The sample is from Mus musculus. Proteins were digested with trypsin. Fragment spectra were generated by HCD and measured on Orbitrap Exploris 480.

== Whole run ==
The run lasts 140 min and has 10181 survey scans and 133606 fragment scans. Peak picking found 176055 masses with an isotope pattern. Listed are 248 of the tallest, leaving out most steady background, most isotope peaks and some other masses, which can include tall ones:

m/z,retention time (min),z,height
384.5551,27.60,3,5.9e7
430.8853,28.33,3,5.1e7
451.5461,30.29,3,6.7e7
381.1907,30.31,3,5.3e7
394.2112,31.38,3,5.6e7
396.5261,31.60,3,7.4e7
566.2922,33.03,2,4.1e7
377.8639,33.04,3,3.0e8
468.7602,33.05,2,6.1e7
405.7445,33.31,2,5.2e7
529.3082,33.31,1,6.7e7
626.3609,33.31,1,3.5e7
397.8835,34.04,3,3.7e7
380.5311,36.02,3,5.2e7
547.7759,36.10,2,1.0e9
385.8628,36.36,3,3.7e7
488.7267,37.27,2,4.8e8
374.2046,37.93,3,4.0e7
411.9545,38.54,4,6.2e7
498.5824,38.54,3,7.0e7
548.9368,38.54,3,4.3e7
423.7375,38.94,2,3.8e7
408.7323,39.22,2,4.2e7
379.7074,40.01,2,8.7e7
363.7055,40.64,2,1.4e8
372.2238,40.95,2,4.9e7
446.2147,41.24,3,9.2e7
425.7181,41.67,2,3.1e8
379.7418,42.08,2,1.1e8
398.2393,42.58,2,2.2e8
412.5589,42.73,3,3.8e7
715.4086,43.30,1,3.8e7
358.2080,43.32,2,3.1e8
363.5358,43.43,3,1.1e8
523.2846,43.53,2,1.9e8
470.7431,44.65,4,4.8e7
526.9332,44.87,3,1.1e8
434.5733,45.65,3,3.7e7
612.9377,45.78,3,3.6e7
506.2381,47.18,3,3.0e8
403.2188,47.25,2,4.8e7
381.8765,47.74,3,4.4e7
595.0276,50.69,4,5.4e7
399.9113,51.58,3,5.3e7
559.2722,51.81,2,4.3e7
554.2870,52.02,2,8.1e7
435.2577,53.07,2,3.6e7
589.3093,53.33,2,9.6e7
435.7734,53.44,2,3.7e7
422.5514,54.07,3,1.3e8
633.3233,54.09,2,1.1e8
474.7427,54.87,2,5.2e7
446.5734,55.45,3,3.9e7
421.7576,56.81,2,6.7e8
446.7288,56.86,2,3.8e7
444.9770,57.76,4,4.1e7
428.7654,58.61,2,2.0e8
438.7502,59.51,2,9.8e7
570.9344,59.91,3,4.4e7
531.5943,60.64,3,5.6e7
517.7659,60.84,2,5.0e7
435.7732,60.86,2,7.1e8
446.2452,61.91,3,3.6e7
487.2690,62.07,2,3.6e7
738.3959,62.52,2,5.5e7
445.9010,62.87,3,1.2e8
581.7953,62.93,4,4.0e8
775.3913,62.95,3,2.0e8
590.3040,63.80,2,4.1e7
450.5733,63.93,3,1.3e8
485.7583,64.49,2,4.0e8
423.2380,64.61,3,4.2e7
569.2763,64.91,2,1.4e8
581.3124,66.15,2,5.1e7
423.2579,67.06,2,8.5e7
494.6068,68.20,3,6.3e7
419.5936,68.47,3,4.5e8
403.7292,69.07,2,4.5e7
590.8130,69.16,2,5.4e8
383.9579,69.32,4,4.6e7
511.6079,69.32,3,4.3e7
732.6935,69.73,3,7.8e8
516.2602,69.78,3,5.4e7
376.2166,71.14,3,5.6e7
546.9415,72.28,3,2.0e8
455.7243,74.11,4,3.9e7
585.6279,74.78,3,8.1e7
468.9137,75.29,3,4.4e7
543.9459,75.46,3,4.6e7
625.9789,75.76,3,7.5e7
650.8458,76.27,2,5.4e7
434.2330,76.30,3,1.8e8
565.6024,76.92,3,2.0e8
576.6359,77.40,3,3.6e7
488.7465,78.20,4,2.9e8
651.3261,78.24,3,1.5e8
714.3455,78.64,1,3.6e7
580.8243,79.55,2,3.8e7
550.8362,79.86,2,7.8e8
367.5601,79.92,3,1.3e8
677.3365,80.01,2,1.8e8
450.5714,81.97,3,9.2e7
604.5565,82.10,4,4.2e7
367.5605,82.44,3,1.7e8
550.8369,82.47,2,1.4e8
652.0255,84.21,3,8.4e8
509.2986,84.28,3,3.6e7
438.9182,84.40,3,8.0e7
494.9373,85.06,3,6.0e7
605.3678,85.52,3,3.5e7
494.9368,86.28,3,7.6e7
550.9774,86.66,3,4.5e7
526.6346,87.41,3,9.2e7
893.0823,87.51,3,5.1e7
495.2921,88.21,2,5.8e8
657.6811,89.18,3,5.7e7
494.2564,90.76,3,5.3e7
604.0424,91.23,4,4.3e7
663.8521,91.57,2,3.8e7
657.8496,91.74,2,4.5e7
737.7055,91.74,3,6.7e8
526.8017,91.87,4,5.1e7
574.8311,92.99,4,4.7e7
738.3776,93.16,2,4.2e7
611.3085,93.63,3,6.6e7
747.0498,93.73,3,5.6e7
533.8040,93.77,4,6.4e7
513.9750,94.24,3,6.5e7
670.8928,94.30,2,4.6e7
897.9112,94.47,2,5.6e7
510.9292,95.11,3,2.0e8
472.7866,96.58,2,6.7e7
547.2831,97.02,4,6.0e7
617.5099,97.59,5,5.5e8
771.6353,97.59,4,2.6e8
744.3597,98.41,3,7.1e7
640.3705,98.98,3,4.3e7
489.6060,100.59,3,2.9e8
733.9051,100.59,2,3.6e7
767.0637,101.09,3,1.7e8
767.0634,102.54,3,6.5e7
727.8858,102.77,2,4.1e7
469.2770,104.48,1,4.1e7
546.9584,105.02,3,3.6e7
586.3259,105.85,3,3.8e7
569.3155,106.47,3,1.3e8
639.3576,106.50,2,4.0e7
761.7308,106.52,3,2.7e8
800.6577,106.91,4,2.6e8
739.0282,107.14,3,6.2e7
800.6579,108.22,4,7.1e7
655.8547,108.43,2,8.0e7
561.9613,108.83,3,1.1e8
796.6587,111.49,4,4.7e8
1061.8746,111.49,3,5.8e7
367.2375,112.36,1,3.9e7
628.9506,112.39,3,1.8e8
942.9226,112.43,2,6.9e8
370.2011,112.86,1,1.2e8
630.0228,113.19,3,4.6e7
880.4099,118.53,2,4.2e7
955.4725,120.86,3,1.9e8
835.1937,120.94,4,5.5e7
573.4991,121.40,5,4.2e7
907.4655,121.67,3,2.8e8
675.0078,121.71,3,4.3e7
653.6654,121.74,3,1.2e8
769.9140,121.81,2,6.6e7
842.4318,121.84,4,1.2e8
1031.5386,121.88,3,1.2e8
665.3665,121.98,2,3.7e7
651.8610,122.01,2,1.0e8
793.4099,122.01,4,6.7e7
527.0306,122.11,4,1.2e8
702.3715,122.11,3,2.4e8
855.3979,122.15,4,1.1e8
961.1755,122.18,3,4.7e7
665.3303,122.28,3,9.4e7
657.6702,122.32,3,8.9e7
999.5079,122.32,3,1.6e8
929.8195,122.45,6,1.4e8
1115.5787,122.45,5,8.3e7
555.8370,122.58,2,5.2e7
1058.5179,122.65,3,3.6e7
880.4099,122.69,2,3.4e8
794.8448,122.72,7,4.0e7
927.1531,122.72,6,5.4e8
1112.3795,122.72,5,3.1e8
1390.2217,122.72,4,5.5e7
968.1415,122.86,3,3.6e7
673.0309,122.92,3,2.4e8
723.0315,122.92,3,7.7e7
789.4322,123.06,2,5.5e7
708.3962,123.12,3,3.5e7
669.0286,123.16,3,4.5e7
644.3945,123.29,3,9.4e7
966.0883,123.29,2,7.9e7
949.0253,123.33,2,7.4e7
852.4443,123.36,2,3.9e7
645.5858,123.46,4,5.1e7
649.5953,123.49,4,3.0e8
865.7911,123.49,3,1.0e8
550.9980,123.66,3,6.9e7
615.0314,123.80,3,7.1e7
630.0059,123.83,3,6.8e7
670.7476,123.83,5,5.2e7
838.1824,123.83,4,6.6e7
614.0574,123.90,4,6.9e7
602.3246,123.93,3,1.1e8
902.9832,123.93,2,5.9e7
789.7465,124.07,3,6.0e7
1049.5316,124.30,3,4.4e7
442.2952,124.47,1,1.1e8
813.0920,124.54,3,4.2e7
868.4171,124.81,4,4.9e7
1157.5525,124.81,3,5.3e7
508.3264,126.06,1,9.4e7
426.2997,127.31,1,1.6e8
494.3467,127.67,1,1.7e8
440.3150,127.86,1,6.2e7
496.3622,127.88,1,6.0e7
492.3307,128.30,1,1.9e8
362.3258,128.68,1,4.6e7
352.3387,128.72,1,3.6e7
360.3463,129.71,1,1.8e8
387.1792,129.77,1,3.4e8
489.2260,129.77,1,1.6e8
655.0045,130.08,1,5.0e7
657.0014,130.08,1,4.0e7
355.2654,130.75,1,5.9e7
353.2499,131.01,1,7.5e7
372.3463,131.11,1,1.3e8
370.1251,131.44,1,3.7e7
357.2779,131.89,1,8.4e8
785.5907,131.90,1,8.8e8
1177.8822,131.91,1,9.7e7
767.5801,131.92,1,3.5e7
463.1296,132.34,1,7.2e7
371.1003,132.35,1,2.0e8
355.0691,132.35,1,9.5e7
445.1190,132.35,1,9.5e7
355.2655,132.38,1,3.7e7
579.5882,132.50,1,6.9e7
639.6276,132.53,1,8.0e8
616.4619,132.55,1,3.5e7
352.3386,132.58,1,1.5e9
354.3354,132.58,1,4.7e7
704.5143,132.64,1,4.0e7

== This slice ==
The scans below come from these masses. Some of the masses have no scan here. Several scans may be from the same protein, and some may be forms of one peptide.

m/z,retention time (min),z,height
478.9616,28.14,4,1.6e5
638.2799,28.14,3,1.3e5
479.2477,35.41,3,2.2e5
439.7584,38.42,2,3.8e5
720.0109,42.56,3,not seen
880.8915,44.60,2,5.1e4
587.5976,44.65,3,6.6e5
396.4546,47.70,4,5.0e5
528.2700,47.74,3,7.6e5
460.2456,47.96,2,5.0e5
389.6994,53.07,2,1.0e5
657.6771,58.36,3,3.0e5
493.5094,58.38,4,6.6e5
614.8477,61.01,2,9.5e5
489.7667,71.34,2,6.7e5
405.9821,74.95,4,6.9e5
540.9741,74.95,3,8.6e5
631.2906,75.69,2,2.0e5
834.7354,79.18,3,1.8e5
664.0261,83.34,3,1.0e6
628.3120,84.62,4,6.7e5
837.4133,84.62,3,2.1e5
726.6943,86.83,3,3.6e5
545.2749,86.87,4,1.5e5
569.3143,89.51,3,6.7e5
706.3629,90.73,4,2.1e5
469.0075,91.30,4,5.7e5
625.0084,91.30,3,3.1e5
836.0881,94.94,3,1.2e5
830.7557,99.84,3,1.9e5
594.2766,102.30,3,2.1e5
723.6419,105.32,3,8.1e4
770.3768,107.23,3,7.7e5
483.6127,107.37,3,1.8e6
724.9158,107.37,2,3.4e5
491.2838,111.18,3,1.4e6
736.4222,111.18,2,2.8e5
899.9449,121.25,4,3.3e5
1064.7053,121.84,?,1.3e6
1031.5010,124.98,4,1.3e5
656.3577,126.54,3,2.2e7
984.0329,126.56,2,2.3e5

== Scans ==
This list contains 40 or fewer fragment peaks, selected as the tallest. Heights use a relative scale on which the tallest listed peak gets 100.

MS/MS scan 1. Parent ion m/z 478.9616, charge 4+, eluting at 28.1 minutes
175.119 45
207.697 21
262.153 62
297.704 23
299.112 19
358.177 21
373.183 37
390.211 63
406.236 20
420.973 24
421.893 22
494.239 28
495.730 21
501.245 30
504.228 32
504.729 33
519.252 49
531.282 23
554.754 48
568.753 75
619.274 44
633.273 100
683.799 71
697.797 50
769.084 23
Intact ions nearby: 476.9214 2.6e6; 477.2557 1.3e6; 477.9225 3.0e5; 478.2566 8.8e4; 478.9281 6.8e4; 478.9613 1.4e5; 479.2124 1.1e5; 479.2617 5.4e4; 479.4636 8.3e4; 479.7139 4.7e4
Matched peaks: 175.12 y1; 262.15 y2; 390.21 y3; 519.25 y4; 358.18 b6^2; 504.23 b8^2; 568.75 b9^2; 633.27 b10^2; 697.80 b11^2; 373.18 y3-NH3; 501.25 y4-H2O; 504.73 b8^2 iso1
Possible sequences:
1. ADRESRYEEEEEQSR: 99%
Source protein: FACT complex subunit SPT16 (Supt16h, Q920B9)

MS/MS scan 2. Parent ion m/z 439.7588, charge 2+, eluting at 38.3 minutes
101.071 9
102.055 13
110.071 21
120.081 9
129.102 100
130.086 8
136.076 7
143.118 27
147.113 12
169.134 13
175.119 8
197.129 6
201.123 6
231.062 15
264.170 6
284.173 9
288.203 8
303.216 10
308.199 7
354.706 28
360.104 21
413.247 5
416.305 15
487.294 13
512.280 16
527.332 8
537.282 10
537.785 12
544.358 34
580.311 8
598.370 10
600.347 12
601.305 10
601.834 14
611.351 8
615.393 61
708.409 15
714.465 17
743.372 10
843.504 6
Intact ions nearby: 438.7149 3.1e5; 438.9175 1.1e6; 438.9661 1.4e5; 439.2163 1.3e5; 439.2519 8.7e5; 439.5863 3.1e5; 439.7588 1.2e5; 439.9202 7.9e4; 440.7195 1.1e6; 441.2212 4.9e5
Matched peaks: 147.11 y1; 284.17 y2; 512.28 y4; 611.35 y5; 708.41 y6; 354.71 y6^2; 129.10 y1-H2O; 130.09 y1-NH3; 143.12 a2; 102.06 immonium E; 110.07 immonium H
Possible sequences:
1. GIPVVEHK: 90%
Source protein: DNA topoisomerase 2-beta (Top2b, Q64511) (or a close relative)
Likely interfering peptide: LKDDEVAQLRK/3 at m/z 438.92, with 303.22 y2; 544.36 y4; 615.39 y5; 714.47 y6; 843.50 y7

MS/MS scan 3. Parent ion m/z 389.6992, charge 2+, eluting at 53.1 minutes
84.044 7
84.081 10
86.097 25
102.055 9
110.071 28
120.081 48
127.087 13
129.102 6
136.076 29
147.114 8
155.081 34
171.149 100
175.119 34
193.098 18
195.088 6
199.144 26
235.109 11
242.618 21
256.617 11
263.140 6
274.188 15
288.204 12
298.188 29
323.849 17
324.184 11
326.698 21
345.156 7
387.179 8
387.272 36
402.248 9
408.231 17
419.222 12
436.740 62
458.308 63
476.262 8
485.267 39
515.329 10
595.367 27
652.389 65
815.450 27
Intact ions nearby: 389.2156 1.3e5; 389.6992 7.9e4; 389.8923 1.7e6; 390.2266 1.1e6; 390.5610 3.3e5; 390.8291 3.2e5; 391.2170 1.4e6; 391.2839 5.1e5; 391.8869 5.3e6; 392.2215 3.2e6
Matched peaks: -
Possible sequences: unknown

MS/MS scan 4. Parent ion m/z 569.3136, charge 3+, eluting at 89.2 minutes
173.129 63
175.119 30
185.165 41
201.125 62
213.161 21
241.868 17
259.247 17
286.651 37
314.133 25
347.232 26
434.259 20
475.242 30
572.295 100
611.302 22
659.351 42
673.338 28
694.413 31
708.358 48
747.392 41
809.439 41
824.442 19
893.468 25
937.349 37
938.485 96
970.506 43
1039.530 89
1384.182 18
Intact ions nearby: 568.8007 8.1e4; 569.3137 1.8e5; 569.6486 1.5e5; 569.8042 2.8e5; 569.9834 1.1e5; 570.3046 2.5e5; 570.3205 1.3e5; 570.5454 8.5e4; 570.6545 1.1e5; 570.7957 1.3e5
Matched peaks: 175.12 y1; 475.24 y3; 572.30 y4; 286.65 y4^2; 673.34 y5; 970.51 y8; 747.39 y13^2; 213.16 b2; 185.17 a2; 314.13 internal PES; 611.30 internal PESLPS
Possible sequences:
1. VIPPESLPSLTPYHR: 90%
Source protein: ABI gene family member 3 (Abi3, Q8BYZ1)
Likely interfering peptide: VTEDLFSSLK/2 at m/z 569.80, with 201.13 b2; 347.23 y3; 434.26 y4; 694.41 y6; 809.44 y7; 938.49 y8; 1039.53 y9

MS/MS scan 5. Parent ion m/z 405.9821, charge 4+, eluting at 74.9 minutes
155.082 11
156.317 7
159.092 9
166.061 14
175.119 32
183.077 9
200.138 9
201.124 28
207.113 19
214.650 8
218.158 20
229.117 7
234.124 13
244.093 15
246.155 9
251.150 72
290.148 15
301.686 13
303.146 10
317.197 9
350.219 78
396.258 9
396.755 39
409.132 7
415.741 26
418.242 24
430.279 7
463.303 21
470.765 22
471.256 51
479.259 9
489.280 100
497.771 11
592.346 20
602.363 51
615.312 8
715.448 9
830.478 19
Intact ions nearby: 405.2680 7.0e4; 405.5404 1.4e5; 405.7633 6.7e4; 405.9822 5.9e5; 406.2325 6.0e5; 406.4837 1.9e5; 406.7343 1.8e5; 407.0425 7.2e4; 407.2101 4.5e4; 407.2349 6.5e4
Matched peaks: 175.12 y1; 290.15 y2; 418.24 y3; 489.28 y4; 602.36 y5; 301.69 y5^2; 715.45 y6; 830.48 y7; 415.74 y7^2; 251.15 b2; 350.22 b3; 463.30 b4; 592.35 b5; 470.77 y8-H2O^2; 471.26 y8-NH3^2; 200.14 internal AK; 201.12 internal DL-CO; 229.12 internal DL; 244.09 internal QD; 479.26 internal HVLE
Possible sequences:
1. IHVLEAQDLIAKDR: 99%
Source protein: Extended synaptotagmin-1 (Esyt1, Q3U7R1)

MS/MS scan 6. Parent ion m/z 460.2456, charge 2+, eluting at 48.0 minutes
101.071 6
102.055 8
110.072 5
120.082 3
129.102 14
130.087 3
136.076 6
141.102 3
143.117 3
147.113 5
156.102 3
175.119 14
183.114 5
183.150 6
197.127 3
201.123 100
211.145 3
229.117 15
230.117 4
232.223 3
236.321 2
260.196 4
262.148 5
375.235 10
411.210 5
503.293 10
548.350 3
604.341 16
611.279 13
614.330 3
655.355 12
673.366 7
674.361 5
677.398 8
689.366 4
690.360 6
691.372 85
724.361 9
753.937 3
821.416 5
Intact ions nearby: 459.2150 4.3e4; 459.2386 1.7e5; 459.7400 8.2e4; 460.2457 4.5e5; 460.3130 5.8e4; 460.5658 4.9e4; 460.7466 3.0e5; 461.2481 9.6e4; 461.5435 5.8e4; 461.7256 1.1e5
Matched peaks: 175.12 y1; 262.15 y2; 375.24 y3; 503.29 y4; 604.34 y5; 691.37 y6; 229.12 b2; 673.37 y6-H2O; 201.12 a2; 101.07 immonium Q
Possible sequences:
1. DLSTQLSR: 99%
Source protein: ABI gene family member 3 (Abi3, Q8BYZ1)

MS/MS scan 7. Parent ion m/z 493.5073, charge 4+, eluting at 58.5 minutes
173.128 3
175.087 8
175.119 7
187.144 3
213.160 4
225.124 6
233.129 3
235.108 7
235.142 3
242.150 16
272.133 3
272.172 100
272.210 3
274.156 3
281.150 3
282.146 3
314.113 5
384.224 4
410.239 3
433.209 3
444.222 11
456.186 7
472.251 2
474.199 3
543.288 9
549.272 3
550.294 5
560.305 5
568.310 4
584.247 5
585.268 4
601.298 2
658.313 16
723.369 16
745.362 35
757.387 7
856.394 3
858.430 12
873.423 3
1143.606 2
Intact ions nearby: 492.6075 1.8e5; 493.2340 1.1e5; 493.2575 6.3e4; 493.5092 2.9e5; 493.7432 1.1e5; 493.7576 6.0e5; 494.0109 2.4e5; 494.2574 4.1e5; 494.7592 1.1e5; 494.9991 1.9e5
Matched peaks: 472.25 y4; 601.30 y5; 658.31 y6; 757.39 y7; 858.43 y8; 1143.61 y11; 384.22 b4; 568.31 b6; 550.29 b6-H2O
Possible sequences:
1. GTKPPSPYATITVGETSHK: 90%
Source protein: Extended synaptotagmin-1 (Esyt1, Q3U7R1)

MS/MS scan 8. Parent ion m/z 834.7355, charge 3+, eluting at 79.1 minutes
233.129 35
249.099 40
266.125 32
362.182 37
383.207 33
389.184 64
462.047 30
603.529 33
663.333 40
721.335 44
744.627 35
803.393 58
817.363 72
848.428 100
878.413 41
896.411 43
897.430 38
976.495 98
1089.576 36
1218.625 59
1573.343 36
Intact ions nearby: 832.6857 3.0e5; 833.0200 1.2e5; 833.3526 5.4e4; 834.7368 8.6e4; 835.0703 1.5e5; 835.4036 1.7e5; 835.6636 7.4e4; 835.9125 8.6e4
Matched peaks: 663.33 y5; 848.43 y7; 976.50 y8; 1089.58 y9; 1218.63 y10; 266.13 b2; 896.41 b8; 249.10 b2-NH3; 362.18 b3-NH3; 878.41 b8-H2O; 383.21 internal RPE; 389.18 internal PYQ
Possible sequences:
1. QHIAETESPYQELQGQRPEVY: 90%
Source protein: TYRO protein tyrosine kinase-binding protein (Tyrobp, O54885)

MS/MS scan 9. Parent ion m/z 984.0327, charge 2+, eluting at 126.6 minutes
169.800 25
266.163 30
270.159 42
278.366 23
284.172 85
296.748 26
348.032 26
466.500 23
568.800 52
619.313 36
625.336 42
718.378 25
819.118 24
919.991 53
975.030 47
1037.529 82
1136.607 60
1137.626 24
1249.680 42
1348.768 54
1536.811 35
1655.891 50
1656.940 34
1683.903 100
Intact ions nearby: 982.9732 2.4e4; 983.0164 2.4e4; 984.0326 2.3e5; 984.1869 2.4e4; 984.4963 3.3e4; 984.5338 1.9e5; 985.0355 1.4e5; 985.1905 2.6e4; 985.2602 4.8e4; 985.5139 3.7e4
Matched peaks: 284.17 y2; 619.31 y5; 718.38 y6; 270.16 b2; 1037.53 b9; 1136.61 b10; 568.80 b10^2; 1249.68 b11; 625.34 b11^2; 1348.77 b12; 1536.81 b14; 1683.90 b15; 266.16 y2-H2O; 1655.89 a15; 975.03 parent-H2O^2
Possible sequences:
1. [Acetyl]-ARPLEEALDVIVSTFHK: 90%
Source protein: Protein S100-A4 (S100a4, P07091)

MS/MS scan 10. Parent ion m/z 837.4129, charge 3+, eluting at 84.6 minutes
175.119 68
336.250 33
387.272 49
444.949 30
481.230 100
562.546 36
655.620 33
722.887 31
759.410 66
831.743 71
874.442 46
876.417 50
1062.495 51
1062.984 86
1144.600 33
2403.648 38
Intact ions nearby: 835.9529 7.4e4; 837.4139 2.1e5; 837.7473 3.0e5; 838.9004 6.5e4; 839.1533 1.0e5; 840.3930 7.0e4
Matched peaks: 175.12 y1; 387.27 y3; 759.41 y7; 874.44 y8; 481.23 b7^2; 876.42 b14^2; 1062.50 b18^2; 831.74 parent-NH3^3
Possible sequences:
1. REFQREDIALSYQDAEGDLVR: 90%
Source protein: Neutrophil cytosol factor 4 (Ncf4, P97369)

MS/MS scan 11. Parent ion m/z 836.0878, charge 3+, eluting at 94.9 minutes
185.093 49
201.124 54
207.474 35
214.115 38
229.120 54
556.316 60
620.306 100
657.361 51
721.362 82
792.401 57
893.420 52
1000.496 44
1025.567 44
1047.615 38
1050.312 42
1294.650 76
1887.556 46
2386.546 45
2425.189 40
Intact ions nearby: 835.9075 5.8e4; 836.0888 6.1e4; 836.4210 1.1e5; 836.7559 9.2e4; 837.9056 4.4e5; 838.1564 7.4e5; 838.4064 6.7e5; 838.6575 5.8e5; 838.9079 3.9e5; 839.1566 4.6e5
Matched peaks: 620.31 y5; 721.36 y6; 792.40 y7; 229.12 b2; 1294.65 b12; 556.32 y5-CH4SO; 657.36 y6-CH4SO; 201.12 a2
Possible sequences:
1. DLLNGVKPQDVDFATTATPTQM[Oxidation]K: 60%
Source protein: CCA tRNA nucleotidyltransferase 1, mitochondrial (Trnt1, Q8K1J6), if the peptide is right

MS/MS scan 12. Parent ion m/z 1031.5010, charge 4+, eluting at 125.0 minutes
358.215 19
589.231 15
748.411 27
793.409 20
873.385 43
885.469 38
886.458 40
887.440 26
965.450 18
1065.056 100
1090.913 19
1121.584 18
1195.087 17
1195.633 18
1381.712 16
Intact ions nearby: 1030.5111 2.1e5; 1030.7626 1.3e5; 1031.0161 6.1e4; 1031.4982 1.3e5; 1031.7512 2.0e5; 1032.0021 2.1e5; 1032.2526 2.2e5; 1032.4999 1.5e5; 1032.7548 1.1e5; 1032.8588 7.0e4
Matched peaks: 748.41 y6; 885.47 y7; 793.41 y14^2; 886.46 y15^2; 1065.06 y18^2; 1121.58 y19^2; 589.23 b6; 873.39 b9; 1381.71 y23-NH3^2; 358.22 internal FLP
Possible sequences:
1. M[Oxidation]EPAGSQGVWGLDDFQFLPFIWGSSQLIDHPHLEPR: 60%
Source protein: Serine/threonine-protein phosphatase 2A activator (Ptpa, P58389), if the peptide is right

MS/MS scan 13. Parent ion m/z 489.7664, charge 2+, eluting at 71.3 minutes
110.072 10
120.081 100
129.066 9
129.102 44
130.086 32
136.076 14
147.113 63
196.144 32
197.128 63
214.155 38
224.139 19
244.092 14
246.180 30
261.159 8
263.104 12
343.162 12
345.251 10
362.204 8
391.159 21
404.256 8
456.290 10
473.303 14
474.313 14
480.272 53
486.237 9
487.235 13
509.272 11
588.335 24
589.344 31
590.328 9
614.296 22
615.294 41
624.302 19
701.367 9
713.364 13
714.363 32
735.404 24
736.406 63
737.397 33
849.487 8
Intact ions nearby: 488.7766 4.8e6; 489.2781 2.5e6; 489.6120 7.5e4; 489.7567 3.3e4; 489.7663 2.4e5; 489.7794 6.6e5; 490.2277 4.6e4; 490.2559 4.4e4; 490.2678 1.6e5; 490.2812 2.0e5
Matched peaks: 147.11 y1; 362.20 y3; 509.27 y4; 624.30 y5; 737.40 y6; 129.10 y1-H2O; 130.09 y1-NH3; 224.14 b2-H2O; 214.16 a2; 120.08 immonium F
Possible sequences:
1. QLLDFSQK: 99%
Source protein: Exportin-1 (Xpo1, Q6P5F9)

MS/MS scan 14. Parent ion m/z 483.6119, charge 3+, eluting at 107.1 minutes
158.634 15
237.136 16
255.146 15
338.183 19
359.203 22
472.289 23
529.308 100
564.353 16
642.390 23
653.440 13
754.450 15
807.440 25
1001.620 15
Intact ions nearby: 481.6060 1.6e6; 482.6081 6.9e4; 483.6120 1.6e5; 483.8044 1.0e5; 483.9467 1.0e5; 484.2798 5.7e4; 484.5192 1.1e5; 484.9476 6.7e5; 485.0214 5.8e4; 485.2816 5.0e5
Matched peaks: 359.20 y3; 472.29 y4; 529.31 y5; 642.39 y6; 237.14 b2; 338.18 b3; 564.35 b5; 807.44 b7; 255.15 y2-NH3
Possible sequences:
1. VHTILQDLGLSPR: 99%
Source protein: Hexokinase-3 (Hk3, Q3TRM8)

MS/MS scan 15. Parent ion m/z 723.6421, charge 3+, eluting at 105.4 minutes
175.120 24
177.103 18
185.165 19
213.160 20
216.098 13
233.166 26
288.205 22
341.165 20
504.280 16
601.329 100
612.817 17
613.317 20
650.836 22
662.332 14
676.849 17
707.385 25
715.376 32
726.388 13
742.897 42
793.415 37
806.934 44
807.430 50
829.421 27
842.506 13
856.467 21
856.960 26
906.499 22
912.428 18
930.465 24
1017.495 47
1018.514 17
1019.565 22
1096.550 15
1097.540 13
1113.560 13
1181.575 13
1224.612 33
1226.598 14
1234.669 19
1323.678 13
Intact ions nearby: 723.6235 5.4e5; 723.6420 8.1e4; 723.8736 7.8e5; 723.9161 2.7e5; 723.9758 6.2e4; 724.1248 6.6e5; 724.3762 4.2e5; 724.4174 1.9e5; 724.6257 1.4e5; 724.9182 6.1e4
Matched peaks: -
Possible sequences: none found

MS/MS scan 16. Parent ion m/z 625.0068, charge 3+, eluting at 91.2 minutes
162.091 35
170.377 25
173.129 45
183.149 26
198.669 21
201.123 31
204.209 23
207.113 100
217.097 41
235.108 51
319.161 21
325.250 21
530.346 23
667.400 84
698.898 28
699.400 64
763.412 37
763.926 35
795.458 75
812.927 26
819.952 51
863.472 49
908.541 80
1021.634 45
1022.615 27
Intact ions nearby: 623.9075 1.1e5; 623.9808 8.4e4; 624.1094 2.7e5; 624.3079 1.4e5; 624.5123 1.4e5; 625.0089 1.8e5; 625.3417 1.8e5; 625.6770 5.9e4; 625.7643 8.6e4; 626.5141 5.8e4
Matched peaks: 530.35 y4; 667.40 y5; 795.46 y6; 908.54 y7; 1021.63 y8; 698.90 y11^2; 763.41 y12^2; 819.95 y13^2; 863.47 y14^2; 235.11 b2; 217.10 b2-H2O; 207.11 a2; 173.13 internal SL-CO; 201.12 internal SL
Possible sequences:
1. FSLENNFLLQHNIRK: 99%
Source protein: Signal transducer and activator of transcription 1 (Stat1, P42225)

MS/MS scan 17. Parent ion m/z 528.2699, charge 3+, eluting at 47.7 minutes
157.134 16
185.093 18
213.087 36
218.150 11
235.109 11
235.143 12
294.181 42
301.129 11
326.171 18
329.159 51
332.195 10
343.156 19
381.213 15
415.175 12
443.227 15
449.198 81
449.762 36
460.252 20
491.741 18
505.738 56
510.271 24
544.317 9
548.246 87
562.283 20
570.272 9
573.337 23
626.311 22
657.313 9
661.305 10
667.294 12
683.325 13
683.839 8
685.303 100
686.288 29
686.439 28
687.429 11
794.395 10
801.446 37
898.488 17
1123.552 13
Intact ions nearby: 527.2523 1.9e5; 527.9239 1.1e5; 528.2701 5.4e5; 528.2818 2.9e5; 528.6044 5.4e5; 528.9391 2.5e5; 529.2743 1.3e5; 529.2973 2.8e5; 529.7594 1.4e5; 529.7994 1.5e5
Matched peaks: 218.15 y2; 332.20 y3; 460.25 y4; 573.34 y5; 801.45 y7; 548.25 b4; 685.30 b5; 343.16 b5^2; 449.20 b7^2; 505.74 b8^2; 1123.55 b9; 562.28 b9^2; 626.31 b10^2; 683.33 b11^2; 443.23 y4-NH3; 667.29 b5-H2O; 657.31 a5; 185.09 internal PD-CO; 213.09 internal PD; 326.17 internal PDL
Possible sequences:
1. FREDHPDLIQNAK: 99%
Source protein: Nucleolar transcription factor 1 (Ubtf, P25976)

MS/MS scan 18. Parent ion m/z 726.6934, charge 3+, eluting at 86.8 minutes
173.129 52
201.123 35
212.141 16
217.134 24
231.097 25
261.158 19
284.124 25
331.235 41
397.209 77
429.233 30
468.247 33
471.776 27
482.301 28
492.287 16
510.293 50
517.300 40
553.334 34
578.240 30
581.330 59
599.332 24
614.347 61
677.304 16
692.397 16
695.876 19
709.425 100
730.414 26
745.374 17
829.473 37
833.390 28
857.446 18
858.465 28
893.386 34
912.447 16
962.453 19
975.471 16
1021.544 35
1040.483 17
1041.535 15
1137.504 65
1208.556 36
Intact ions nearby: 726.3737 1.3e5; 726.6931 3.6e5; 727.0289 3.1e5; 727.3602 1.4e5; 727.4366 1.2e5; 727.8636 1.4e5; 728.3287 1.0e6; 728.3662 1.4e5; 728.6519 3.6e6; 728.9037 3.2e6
Matched peaks: 261.16 y3; 578.24 y6; 677.30 y7; 893.39 y9; 1137.50 y11; 1208.56 y12; 857.45 b7; 429.23 b7^2; 212.14 b2-H2O
Possible sequences:
1. TKEIFTHLAPFSEVSDDGGK: 90%
Source protein: DENN domain-containing protein 10 (Dennd10, Q9D8N2)

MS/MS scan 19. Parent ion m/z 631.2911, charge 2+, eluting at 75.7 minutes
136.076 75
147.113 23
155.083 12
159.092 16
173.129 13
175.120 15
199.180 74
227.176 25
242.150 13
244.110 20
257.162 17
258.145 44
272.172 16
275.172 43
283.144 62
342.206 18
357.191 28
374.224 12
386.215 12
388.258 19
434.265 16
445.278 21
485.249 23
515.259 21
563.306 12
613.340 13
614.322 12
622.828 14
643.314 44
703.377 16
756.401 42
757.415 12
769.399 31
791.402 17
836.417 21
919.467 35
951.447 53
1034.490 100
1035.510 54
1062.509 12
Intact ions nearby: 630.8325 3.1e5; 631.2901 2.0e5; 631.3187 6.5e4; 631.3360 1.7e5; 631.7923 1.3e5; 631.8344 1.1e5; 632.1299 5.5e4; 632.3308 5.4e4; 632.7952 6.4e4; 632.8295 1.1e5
Matched peaks: 147.11 y1; 434.27 y4; 563.31 y5; 836.42 y7; 951.45 y8; 283.14 a2; 136.08 immonium Y; 159.09 immonium W
Possible sequences:
1. FYDSWESTVK: 85%
Source protein: Serine/threonine-protein kinase WNK1 (Wnk1, P83741)
Likely interfering peptide: LLDYLQENPR/2 at m/z 630.83, with 175.12 y1; 227.18 b2; 272.17 y2; 342.21 b3; 386.22 y3; 515.26 y4; 643.31 y5; 756.40 y6; 919.47 y7; 1034.49 y8

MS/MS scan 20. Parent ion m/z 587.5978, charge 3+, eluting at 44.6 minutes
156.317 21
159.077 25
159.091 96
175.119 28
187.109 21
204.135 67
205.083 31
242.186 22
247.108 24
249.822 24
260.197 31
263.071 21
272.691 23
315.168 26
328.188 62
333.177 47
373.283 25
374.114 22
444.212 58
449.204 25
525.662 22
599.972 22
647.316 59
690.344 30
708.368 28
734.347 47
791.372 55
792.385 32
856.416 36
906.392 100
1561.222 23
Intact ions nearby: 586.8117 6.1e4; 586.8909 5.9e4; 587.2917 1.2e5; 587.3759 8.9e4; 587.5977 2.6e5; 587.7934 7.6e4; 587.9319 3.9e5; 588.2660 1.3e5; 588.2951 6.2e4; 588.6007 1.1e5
Matched peaks: 204.14 y2; 333.18 y3; 647.32 y5; 734.35 y6; 791.37 y7; 906.39 y8; 242.19 b2; 187.11 y2-NH3; 315.17 y3-H2O; 444.21 y4-NH3; 690.34 b6-H2O; 263.07 internal M[Oxidation]D; 159.09 immonium W
Possible sequences:
1. LKEYSSM[Oxidation]DGSWQEGK: 99%
Source protein: Sphingosine-1-phosphate lyase 1 (Sgpl1, Q8R0X7)

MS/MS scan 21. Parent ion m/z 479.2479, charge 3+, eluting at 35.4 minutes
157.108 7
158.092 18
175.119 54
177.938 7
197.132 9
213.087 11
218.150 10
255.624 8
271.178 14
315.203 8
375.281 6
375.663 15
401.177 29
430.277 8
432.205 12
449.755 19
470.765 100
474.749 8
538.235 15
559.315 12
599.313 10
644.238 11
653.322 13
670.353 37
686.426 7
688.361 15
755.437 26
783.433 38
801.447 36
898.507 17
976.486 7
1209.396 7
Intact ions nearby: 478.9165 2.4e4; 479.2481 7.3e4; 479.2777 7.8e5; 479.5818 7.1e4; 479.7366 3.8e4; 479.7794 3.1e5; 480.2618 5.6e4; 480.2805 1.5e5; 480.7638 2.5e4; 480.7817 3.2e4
Relative to scan 17, the neutral mass is about 147.07 Da lighter. The peaks in common include that scan's y2 and y7. Shifted by that mass, divided by the ion's charge: scan 17's b4 to 401.18 (b3 here), b5 to 538.24 (b4 here), b7^2 to 375.66 (b6^2 here), b8^2 to 432.21 (b7^2 here), b9 to 976.49 (b8 here).
Matched peaks: 218.15 y2; 686.43 y6; 801.45 y7; 898.51 y8; 449.76 y8^2; 401.18 b3; 538.24 b4; 375.66 b6^2; 432.21 b7^2; 976.49 b8; 783.43 y7-H2O
Possible sequences:
1. REDHPDLIQNAK: 99%
Source protein: Nucleolar transcription factor 1 (Ubtf, P25976)

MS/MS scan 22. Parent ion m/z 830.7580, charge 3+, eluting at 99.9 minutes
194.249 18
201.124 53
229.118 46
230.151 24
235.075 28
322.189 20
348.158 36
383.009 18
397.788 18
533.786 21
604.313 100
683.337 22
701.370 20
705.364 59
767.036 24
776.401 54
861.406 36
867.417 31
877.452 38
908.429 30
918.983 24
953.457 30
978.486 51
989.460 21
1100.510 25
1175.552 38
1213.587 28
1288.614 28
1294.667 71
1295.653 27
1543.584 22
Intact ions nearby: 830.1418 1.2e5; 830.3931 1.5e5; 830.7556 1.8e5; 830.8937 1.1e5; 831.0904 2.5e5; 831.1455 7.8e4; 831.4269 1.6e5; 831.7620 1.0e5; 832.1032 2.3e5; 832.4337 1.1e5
Matched peaks: 604.31 y5; 705.36 y6; 776.40 y7; 877.45 y8; 978.49 y9; 229.12 b2; 1294.67 b12; 867.42 y16-NH3^2; 201.12 a2
Possible sequences:
1. DLLNGVKPQDVDFATTATPTQMK: 90%
Source protein: CCA tRNA nucleotidyltransferase 1, mitochondrial (Trnt1, Q8K1J6)

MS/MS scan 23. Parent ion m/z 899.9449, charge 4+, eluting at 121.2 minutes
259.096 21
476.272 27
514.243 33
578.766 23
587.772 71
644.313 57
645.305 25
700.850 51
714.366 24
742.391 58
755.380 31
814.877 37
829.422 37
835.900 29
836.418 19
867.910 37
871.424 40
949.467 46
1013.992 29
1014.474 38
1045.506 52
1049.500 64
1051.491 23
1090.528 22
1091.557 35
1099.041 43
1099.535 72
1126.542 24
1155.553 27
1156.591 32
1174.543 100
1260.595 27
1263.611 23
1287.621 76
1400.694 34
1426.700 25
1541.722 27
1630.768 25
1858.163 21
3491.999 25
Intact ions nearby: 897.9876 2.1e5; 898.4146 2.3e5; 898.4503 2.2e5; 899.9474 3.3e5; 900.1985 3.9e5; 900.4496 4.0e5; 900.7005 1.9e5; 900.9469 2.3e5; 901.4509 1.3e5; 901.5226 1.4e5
Matched peaks: 476.27 y4; 1091.56 y9; 1263.61 y11; 1426.70 y12; 1541.72 y13; 814.88 y14^2; 871.42 y15^2; 949.47 y17^2; 1013.99 y18^2; 1049.50 y19^2; 1099.04 y20^2; 742.39 b7; 829.42 b8; 1045.51 b10; 1174.54 b11; 587.77 b11^2; 1287.62 b12; 644.31 b12^2; 1400.69 b13; 700.85 b13^2; 1090.53 y20-NH3^2; 514.24 b10-H2O^2; 578.77 b11-H2O^2; 1099.54 y20^2 iso1
Possible sequences:
1. RLAENSASSEELLVAEVGISDYGDKLNMELSEK: 99%
Source protein: Endoplasmic reticulum resident protein 29 (Erp29, P57759)

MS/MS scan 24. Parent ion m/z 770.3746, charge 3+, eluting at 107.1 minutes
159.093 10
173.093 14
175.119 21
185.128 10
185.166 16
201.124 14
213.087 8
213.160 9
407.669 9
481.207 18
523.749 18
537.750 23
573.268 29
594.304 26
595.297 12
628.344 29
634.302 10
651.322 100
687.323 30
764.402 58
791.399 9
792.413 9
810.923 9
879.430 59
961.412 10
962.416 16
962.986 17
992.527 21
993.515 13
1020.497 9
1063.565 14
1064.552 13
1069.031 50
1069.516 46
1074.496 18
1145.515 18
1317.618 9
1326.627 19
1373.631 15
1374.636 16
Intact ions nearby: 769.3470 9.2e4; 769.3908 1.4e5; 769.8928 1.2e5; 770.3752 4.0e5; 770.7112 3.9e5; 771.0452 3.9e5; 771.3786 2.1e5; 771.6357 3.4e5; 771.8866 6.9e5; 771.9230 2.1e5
Matched peaks: 175.12 y1; 594.30 y5; 651.32 y6; 764.40 y7; 879.43 y8; 992.53 y9; 1063.57 y10; 962.99 y18^2; 1020.50 y19^2; 1069.03 y20^2; 173.09 b2; 1317.62 b13; 634.30 y6-NH3; 185.13 internal LA; 213.09 internal PD
Possible sequences:
1. ATPDGSERGDFLALDLGGTNFR: 90%
Source protein: Hexokinase-3 (Hk3, Q3TRM8)

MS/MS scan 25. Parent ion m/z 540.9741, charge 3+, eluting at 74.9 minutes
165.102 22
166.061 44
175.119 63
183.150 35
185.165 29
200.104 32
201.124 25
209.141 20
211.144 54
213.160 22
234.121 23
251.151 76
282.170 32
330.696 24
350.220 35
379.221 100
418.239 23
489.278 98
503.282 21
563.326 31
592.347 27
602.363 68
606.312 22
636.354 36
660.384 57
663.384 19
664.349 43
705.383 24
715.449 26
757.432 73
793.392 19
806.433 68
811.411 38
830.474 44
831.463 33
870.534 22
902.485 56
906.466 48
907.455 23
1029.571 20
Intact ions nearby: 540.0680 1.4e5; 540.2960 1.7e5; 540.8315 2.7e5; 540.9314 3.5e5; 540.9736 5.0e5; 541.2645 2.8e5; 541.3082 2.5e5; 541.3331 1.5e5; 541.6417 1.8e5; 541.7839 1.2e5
The same neutral mass as scan 5, at another charge and at about the same time. Shared peaks include that scan's b3, b5, y1, y3, y4, y5, y6 and y7.
Matched peaks: 175.12 y1; 418.24 y3; 489.28 y4; 602.36 y5; 715.45 y6; 830.47 y7; 1029.57 y9; 636.35 y11^2; 503.28 y13^3; 251.15 b2; 350.22 b3; 592.35 b5; 663.38 b6; 906.47 b8
Possible sequences:
1. IHVLEAQDLIAKDR: 99%
Source protein: Extended synaptotagmin-1 (Esyt1, Q3U7R1)

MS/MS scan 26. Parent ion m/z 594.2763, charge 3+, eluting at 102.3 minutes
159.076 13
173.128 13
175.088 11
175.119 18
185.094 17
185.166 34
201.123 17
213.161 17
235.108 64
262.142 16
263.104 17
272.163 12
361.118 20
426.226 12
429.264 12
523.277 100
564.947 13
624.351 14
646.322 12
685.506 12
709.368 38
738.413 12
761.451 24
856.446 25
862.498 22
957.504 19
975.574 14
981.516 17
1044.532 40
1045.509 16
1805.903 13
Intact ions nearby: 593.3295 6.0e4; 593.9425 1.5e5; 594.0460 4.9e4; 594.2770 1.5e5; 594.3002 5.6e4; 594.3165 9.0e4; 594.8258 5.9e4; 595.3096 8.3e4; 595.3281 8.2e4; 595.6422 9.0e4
Matched peaks: 175.12 y1; 426.23 y4; 523.28 y5; 262.14 y5^2; 709.37 y7; 856.45 y8; 957.50 y9; 1044.53 y10; 263.10 b2; 235.11 a2; 173.13 internal IS-CO; 201.12 internal IS; 361.12 internal MDN
Possible sequences:
1. DFMDNISTFSVPGGHR isolated at M+1: 99%
Source protein: Guanylate-binding protein 9 (Gbp9, Q8BTS3)

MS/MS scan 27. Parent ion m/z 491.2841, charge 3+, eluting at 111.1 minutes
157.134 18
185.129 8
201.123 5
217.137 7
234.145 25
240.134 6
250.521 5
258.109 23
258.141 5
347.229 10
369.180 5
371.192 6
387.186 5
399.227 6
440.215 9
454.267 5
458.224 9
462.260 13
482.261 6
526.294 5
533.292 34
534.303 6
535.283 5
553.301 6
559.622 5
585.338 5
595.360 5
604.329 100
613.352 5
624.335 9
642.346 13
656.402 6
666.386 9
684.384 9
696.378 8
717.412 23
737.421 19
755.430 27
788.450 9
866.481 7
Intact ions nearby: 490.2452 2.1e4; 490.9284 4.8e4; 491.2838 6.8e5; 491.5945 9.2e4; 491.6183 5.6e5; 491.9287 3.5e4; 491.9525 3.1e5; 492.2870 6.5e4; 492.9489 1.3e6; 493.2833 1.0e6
Matched peaks: 234.15 y2; 347.23 y3; 462.26 y4; 533.29 y5; 604.33 y6; 717.41 y7; 788.45 y8; 258.14 b2; 387.19 b3; 613.35 b5; 684.38 b6; 755.43 b7; 240.13 b2-H2O; 369.18 b3-H2O; 482.26 b4-H2O; 666.39 b6-H2O; 737.42 b7-H2O; 157.13 internal LA-CO; 185.13 internal LA; 201.12 internal LS; 258.11 internal AAD; 371.19 internal IAAD
Possible sequences:
1. EKEILAAIAADLSK: 99%
Source protein: Aldehyde dehydrogenase family 3 member A2 (Aldh3a2, P47740)

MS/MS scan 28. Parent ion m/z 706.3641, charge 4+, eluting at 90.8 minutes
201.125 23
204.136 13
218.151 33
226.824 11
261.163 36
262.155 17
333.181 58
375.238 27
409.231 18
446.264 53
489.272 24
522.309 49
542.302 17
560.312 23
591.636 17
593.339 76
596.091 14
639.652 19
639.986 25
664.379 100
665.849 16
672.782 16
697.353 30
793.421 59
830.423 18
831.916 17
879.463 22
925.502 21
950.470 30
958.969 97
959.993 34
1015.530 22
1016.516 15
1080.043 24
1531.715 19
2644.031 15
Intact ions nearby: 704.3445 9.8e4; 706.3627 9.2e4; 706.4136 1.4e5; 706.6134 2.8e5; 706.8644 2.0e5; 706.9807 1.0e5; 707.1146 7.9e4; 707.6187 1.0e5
Matched peaks: 262.16 y2; 375.24 y3; 522.31 y4; 593.34 y5; 664.38 y6; 793.42 y7; 925.50 b8; 958.97 b18^2; 639.65 b18^3; 1015.53 b19^2; 1080.04 b20^2; 950.47 b18-NH3^2; 201.13 internal LS; 261.16 internal FL; 639.99 b18^3 iso1
Possible sequences:
1. KEKPELAEPSHLNGPSSDLEAAFLSR: 90%
Source protein: Serine/threonine-protein kinase WNK1 (Wnk1, P83741)

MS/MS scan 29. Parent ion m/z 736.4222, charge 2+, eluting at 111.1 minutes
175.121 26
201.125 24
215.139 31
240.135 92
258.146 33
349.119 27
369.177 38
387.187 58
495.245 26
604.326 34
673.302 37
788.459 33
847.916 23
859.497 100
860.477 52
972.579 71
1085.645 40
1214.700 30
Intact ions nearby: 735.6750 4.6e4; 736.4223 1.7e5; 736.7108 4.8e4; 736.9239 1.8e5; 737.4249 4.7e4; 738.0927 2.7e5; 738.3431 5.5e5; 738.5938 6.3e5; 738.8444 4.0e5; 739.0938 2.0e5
Same neutral mass as scan 27, in a different charge state and at about the same time. Recurring here: that scan's b2, b3, y6 and y8.
Matched peaks: 604.33 y6; 788.46 y8; 859.50 y9; 972.58 y10; 1085.65 y11; 1214.70 y12; 258.15 b2; 387.19 b3; 240.14 b2-H2O; 369.18 b3-H2O; 201.13 internal LS
Possible sequences:
1. EKEILAAIAADLSK: 90%
Source protein: Aldehyde dehydrogenase family 3 member A2 (Aldh3a2, P47740)

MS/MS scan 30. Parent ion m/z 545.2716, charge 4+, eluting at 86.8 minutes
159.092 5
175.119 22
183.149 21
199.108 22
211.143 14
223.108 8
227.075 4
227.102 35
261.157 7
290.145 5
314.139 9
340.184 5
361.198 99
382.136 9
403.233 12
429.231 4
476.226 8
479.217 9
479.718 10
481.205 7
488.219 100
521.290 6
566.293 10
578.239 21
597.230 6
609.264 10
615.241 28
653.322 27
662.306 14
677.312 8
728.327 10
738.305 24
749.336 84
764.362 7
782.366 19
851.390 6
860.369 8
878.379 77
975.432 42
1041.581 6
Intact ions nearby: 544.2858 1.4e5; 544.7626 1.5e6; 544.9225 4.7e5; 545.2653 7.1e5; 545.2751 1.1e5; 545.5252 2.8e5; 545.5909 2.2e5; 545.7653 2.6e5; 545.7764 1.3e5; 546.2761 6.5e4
The same neutral mass as scan 18, at another charge and at about the same time. The peaks in common include scan 18's b7^2, y3, y6 and y7.
Matched peaks: 261.16 y3; 578.24 y6; 677.31 y7; 429.23 b7^2; 1041.58 b9; 521.29 b9^2
Possible sequences:
1. TKEIFTHLAPFSEVSDDGGK: 90%
Source protein: DENN domain-containing protein 10 (Dennd10, Q9D8N2)

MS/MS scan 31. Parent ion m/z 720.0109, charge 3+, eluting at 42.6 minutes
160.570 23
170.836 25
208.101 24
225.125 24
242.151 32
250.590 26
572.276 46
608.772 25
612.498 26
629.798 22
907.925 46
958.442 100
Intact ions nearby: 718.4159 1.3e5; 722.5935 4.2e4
Matched peaks: 572.28 y10^2; 629.80 y11^2; 907.93 y16^2; 958.44 y17^2; 242.15 b2; 225.13 b2-NH3
Possible sequences:
1. LQTEEQAVDSEGDSSLHRR isolated at M+1: 60%
Source protein: Endosomal/lysosomal proton channel TMEM175 (Tmem175, Q9CXY1), if the peptide is right

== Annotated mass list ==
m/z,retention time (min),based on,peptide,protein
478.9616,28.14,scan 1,ADRESRYEEEEEQSR,Supt16h
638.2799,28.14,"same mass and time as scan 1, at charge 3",ADRESRYEEEEEQSR,Supt16h
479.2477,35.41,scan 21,REDHPDLIQNAK,Ubtf
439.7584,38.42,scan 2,GIPVVEHK,Top2b (or a close relative)
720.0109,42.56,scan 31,LQTEEQAVDSEGDSSLHRR isolated at M+1 (uncertain),"Tmem175, if the peptide is right"
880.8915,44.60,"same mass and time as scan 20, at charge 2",LKEYSSM[Oxidation]DGSWQEGK,Sgpl1
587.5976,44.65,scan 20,LKEYSSM[Oxidation]DGSWQEGK,Sgpl1
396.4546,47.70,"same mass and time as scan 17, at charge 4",FREDHPDLIQNAK,Ubtf
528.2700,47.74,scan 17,FREDHPDLIQNAK,Ubtf
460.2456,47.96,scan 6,DLSTQLSR,Abi3
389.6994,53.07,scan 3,no label,-
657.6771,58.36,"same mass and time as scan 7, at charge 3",GTKPPSPYATITVGETSHK,Esyt1
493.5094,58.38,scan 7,GTKPPSPYATITVGETSHK,Esyt1
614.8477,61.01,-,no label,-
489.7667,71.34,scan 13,QLLDFSQK,Xpo1
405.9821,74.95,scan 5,IHVLEAQDLIAKDR,Esyt1
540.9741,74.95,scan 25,IHVLEAQDLIAKDR,Esyt1
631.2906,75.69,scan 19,FYDSWESTVK,Wnk1
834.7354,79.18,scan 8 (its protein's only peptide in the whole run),QHIAETESPYQELQGQRPEVY,Tyrobp (rests on one peptide)
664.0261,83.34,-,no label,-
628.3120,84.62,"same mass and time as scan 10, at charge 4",REFQREDIALSYQDAEGDLVR,Ncf4
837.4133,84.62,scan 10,REFQREDIALSYQDAEGDLVR,Ncf4
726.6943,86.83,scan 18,TKEIFTHLAPFSEVSDDGGK,Dennd10
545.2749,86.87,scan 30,TKEIFTHLAPFSEVSDDGGK,Dennd10
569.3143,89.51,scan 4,VIPPESLPSLTPYHR,Abi3
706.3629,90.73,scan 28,KEKPELAEPSHLNGPSSDLEAAFLSR,Wnk1
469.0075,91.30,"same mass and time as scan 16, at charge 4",FSLENNFLLQHNIRK,Stat1
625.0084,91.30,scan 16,FSLENNFLLQHNIRK,Stat1
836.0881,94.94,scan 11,DLLNGVKPQDVDFATTATPTQM[Oxidation]K (uncertain),"Trnt1, if the peptide is right"
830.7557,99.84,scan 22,DLLNGVKPQDVDFATTATPTQMK,Trnt1
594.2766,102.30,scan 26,DFMDNISTFSVPGGHR isolated at M+1,Gbp9
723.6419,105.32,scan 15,no label,-
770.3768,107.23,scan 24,ATPDGSERGDFLALDLGGTNFR,Hk3
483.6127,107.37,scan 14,VHTILQDLGLSPR,Hk3
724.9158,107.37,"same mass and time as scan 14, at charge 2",VHTILQDLGLSPR,Hk3
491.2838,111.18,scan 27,EKEILAAIAADLSK,Aldh3a2
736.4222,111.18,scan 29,EKEILAAIAADLSK,Aldh3a2
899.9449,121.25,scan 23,RLAENSASSEELLVAEVGISDYGDKLNMELSEK,Erp29
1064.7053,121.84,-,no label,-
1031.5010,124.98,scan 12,M[Oxidation]EPAGSQGVWGLDDFQFLPFIWGSSQLIDHPHLEPR (uncertain),"Ptpa, if the peptide is right"
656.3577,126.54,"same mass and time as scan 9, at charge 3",[Acetyl]-ARPLEEALDVIVSTFHK,S100a4
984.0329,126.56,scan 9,[Acetyl]-ARPLEEALDVIVSTFHK,S100a4

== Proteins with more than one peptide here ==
- Scans 4 and 6: 2 peptides of ABI gene family member 3 (Abi3, Q8BYZ1). These scans cover residues 127-141 and 158-165 of its 367 residues.
- Scans 5, 7 and 25: 2 peptides of Extended synaptotagmin-1 (Esyt1, Q3U7R1). These scans cover residues 638-651 and 802-820 of its 1092 residues.
- Scans 14 and 24: 2 peptides of Hexokinase-3 (Hk3, Q3TRM8). These scans cover residues 363-375 and 526-547 of its 922 residues.
- Scans 17 and 21: 2 peptides of Nucleolar transcription factor 1 (Ubtf, P25976). These scans cover residues 179-191 of its 765 residues.
- Scans 19 and 28: 2 peptides of Serine/threonine-protein kinase WNK1 (Wnk1, P83741). These scans cover residues 283-292 and 1991-2016 of its 2377 residues.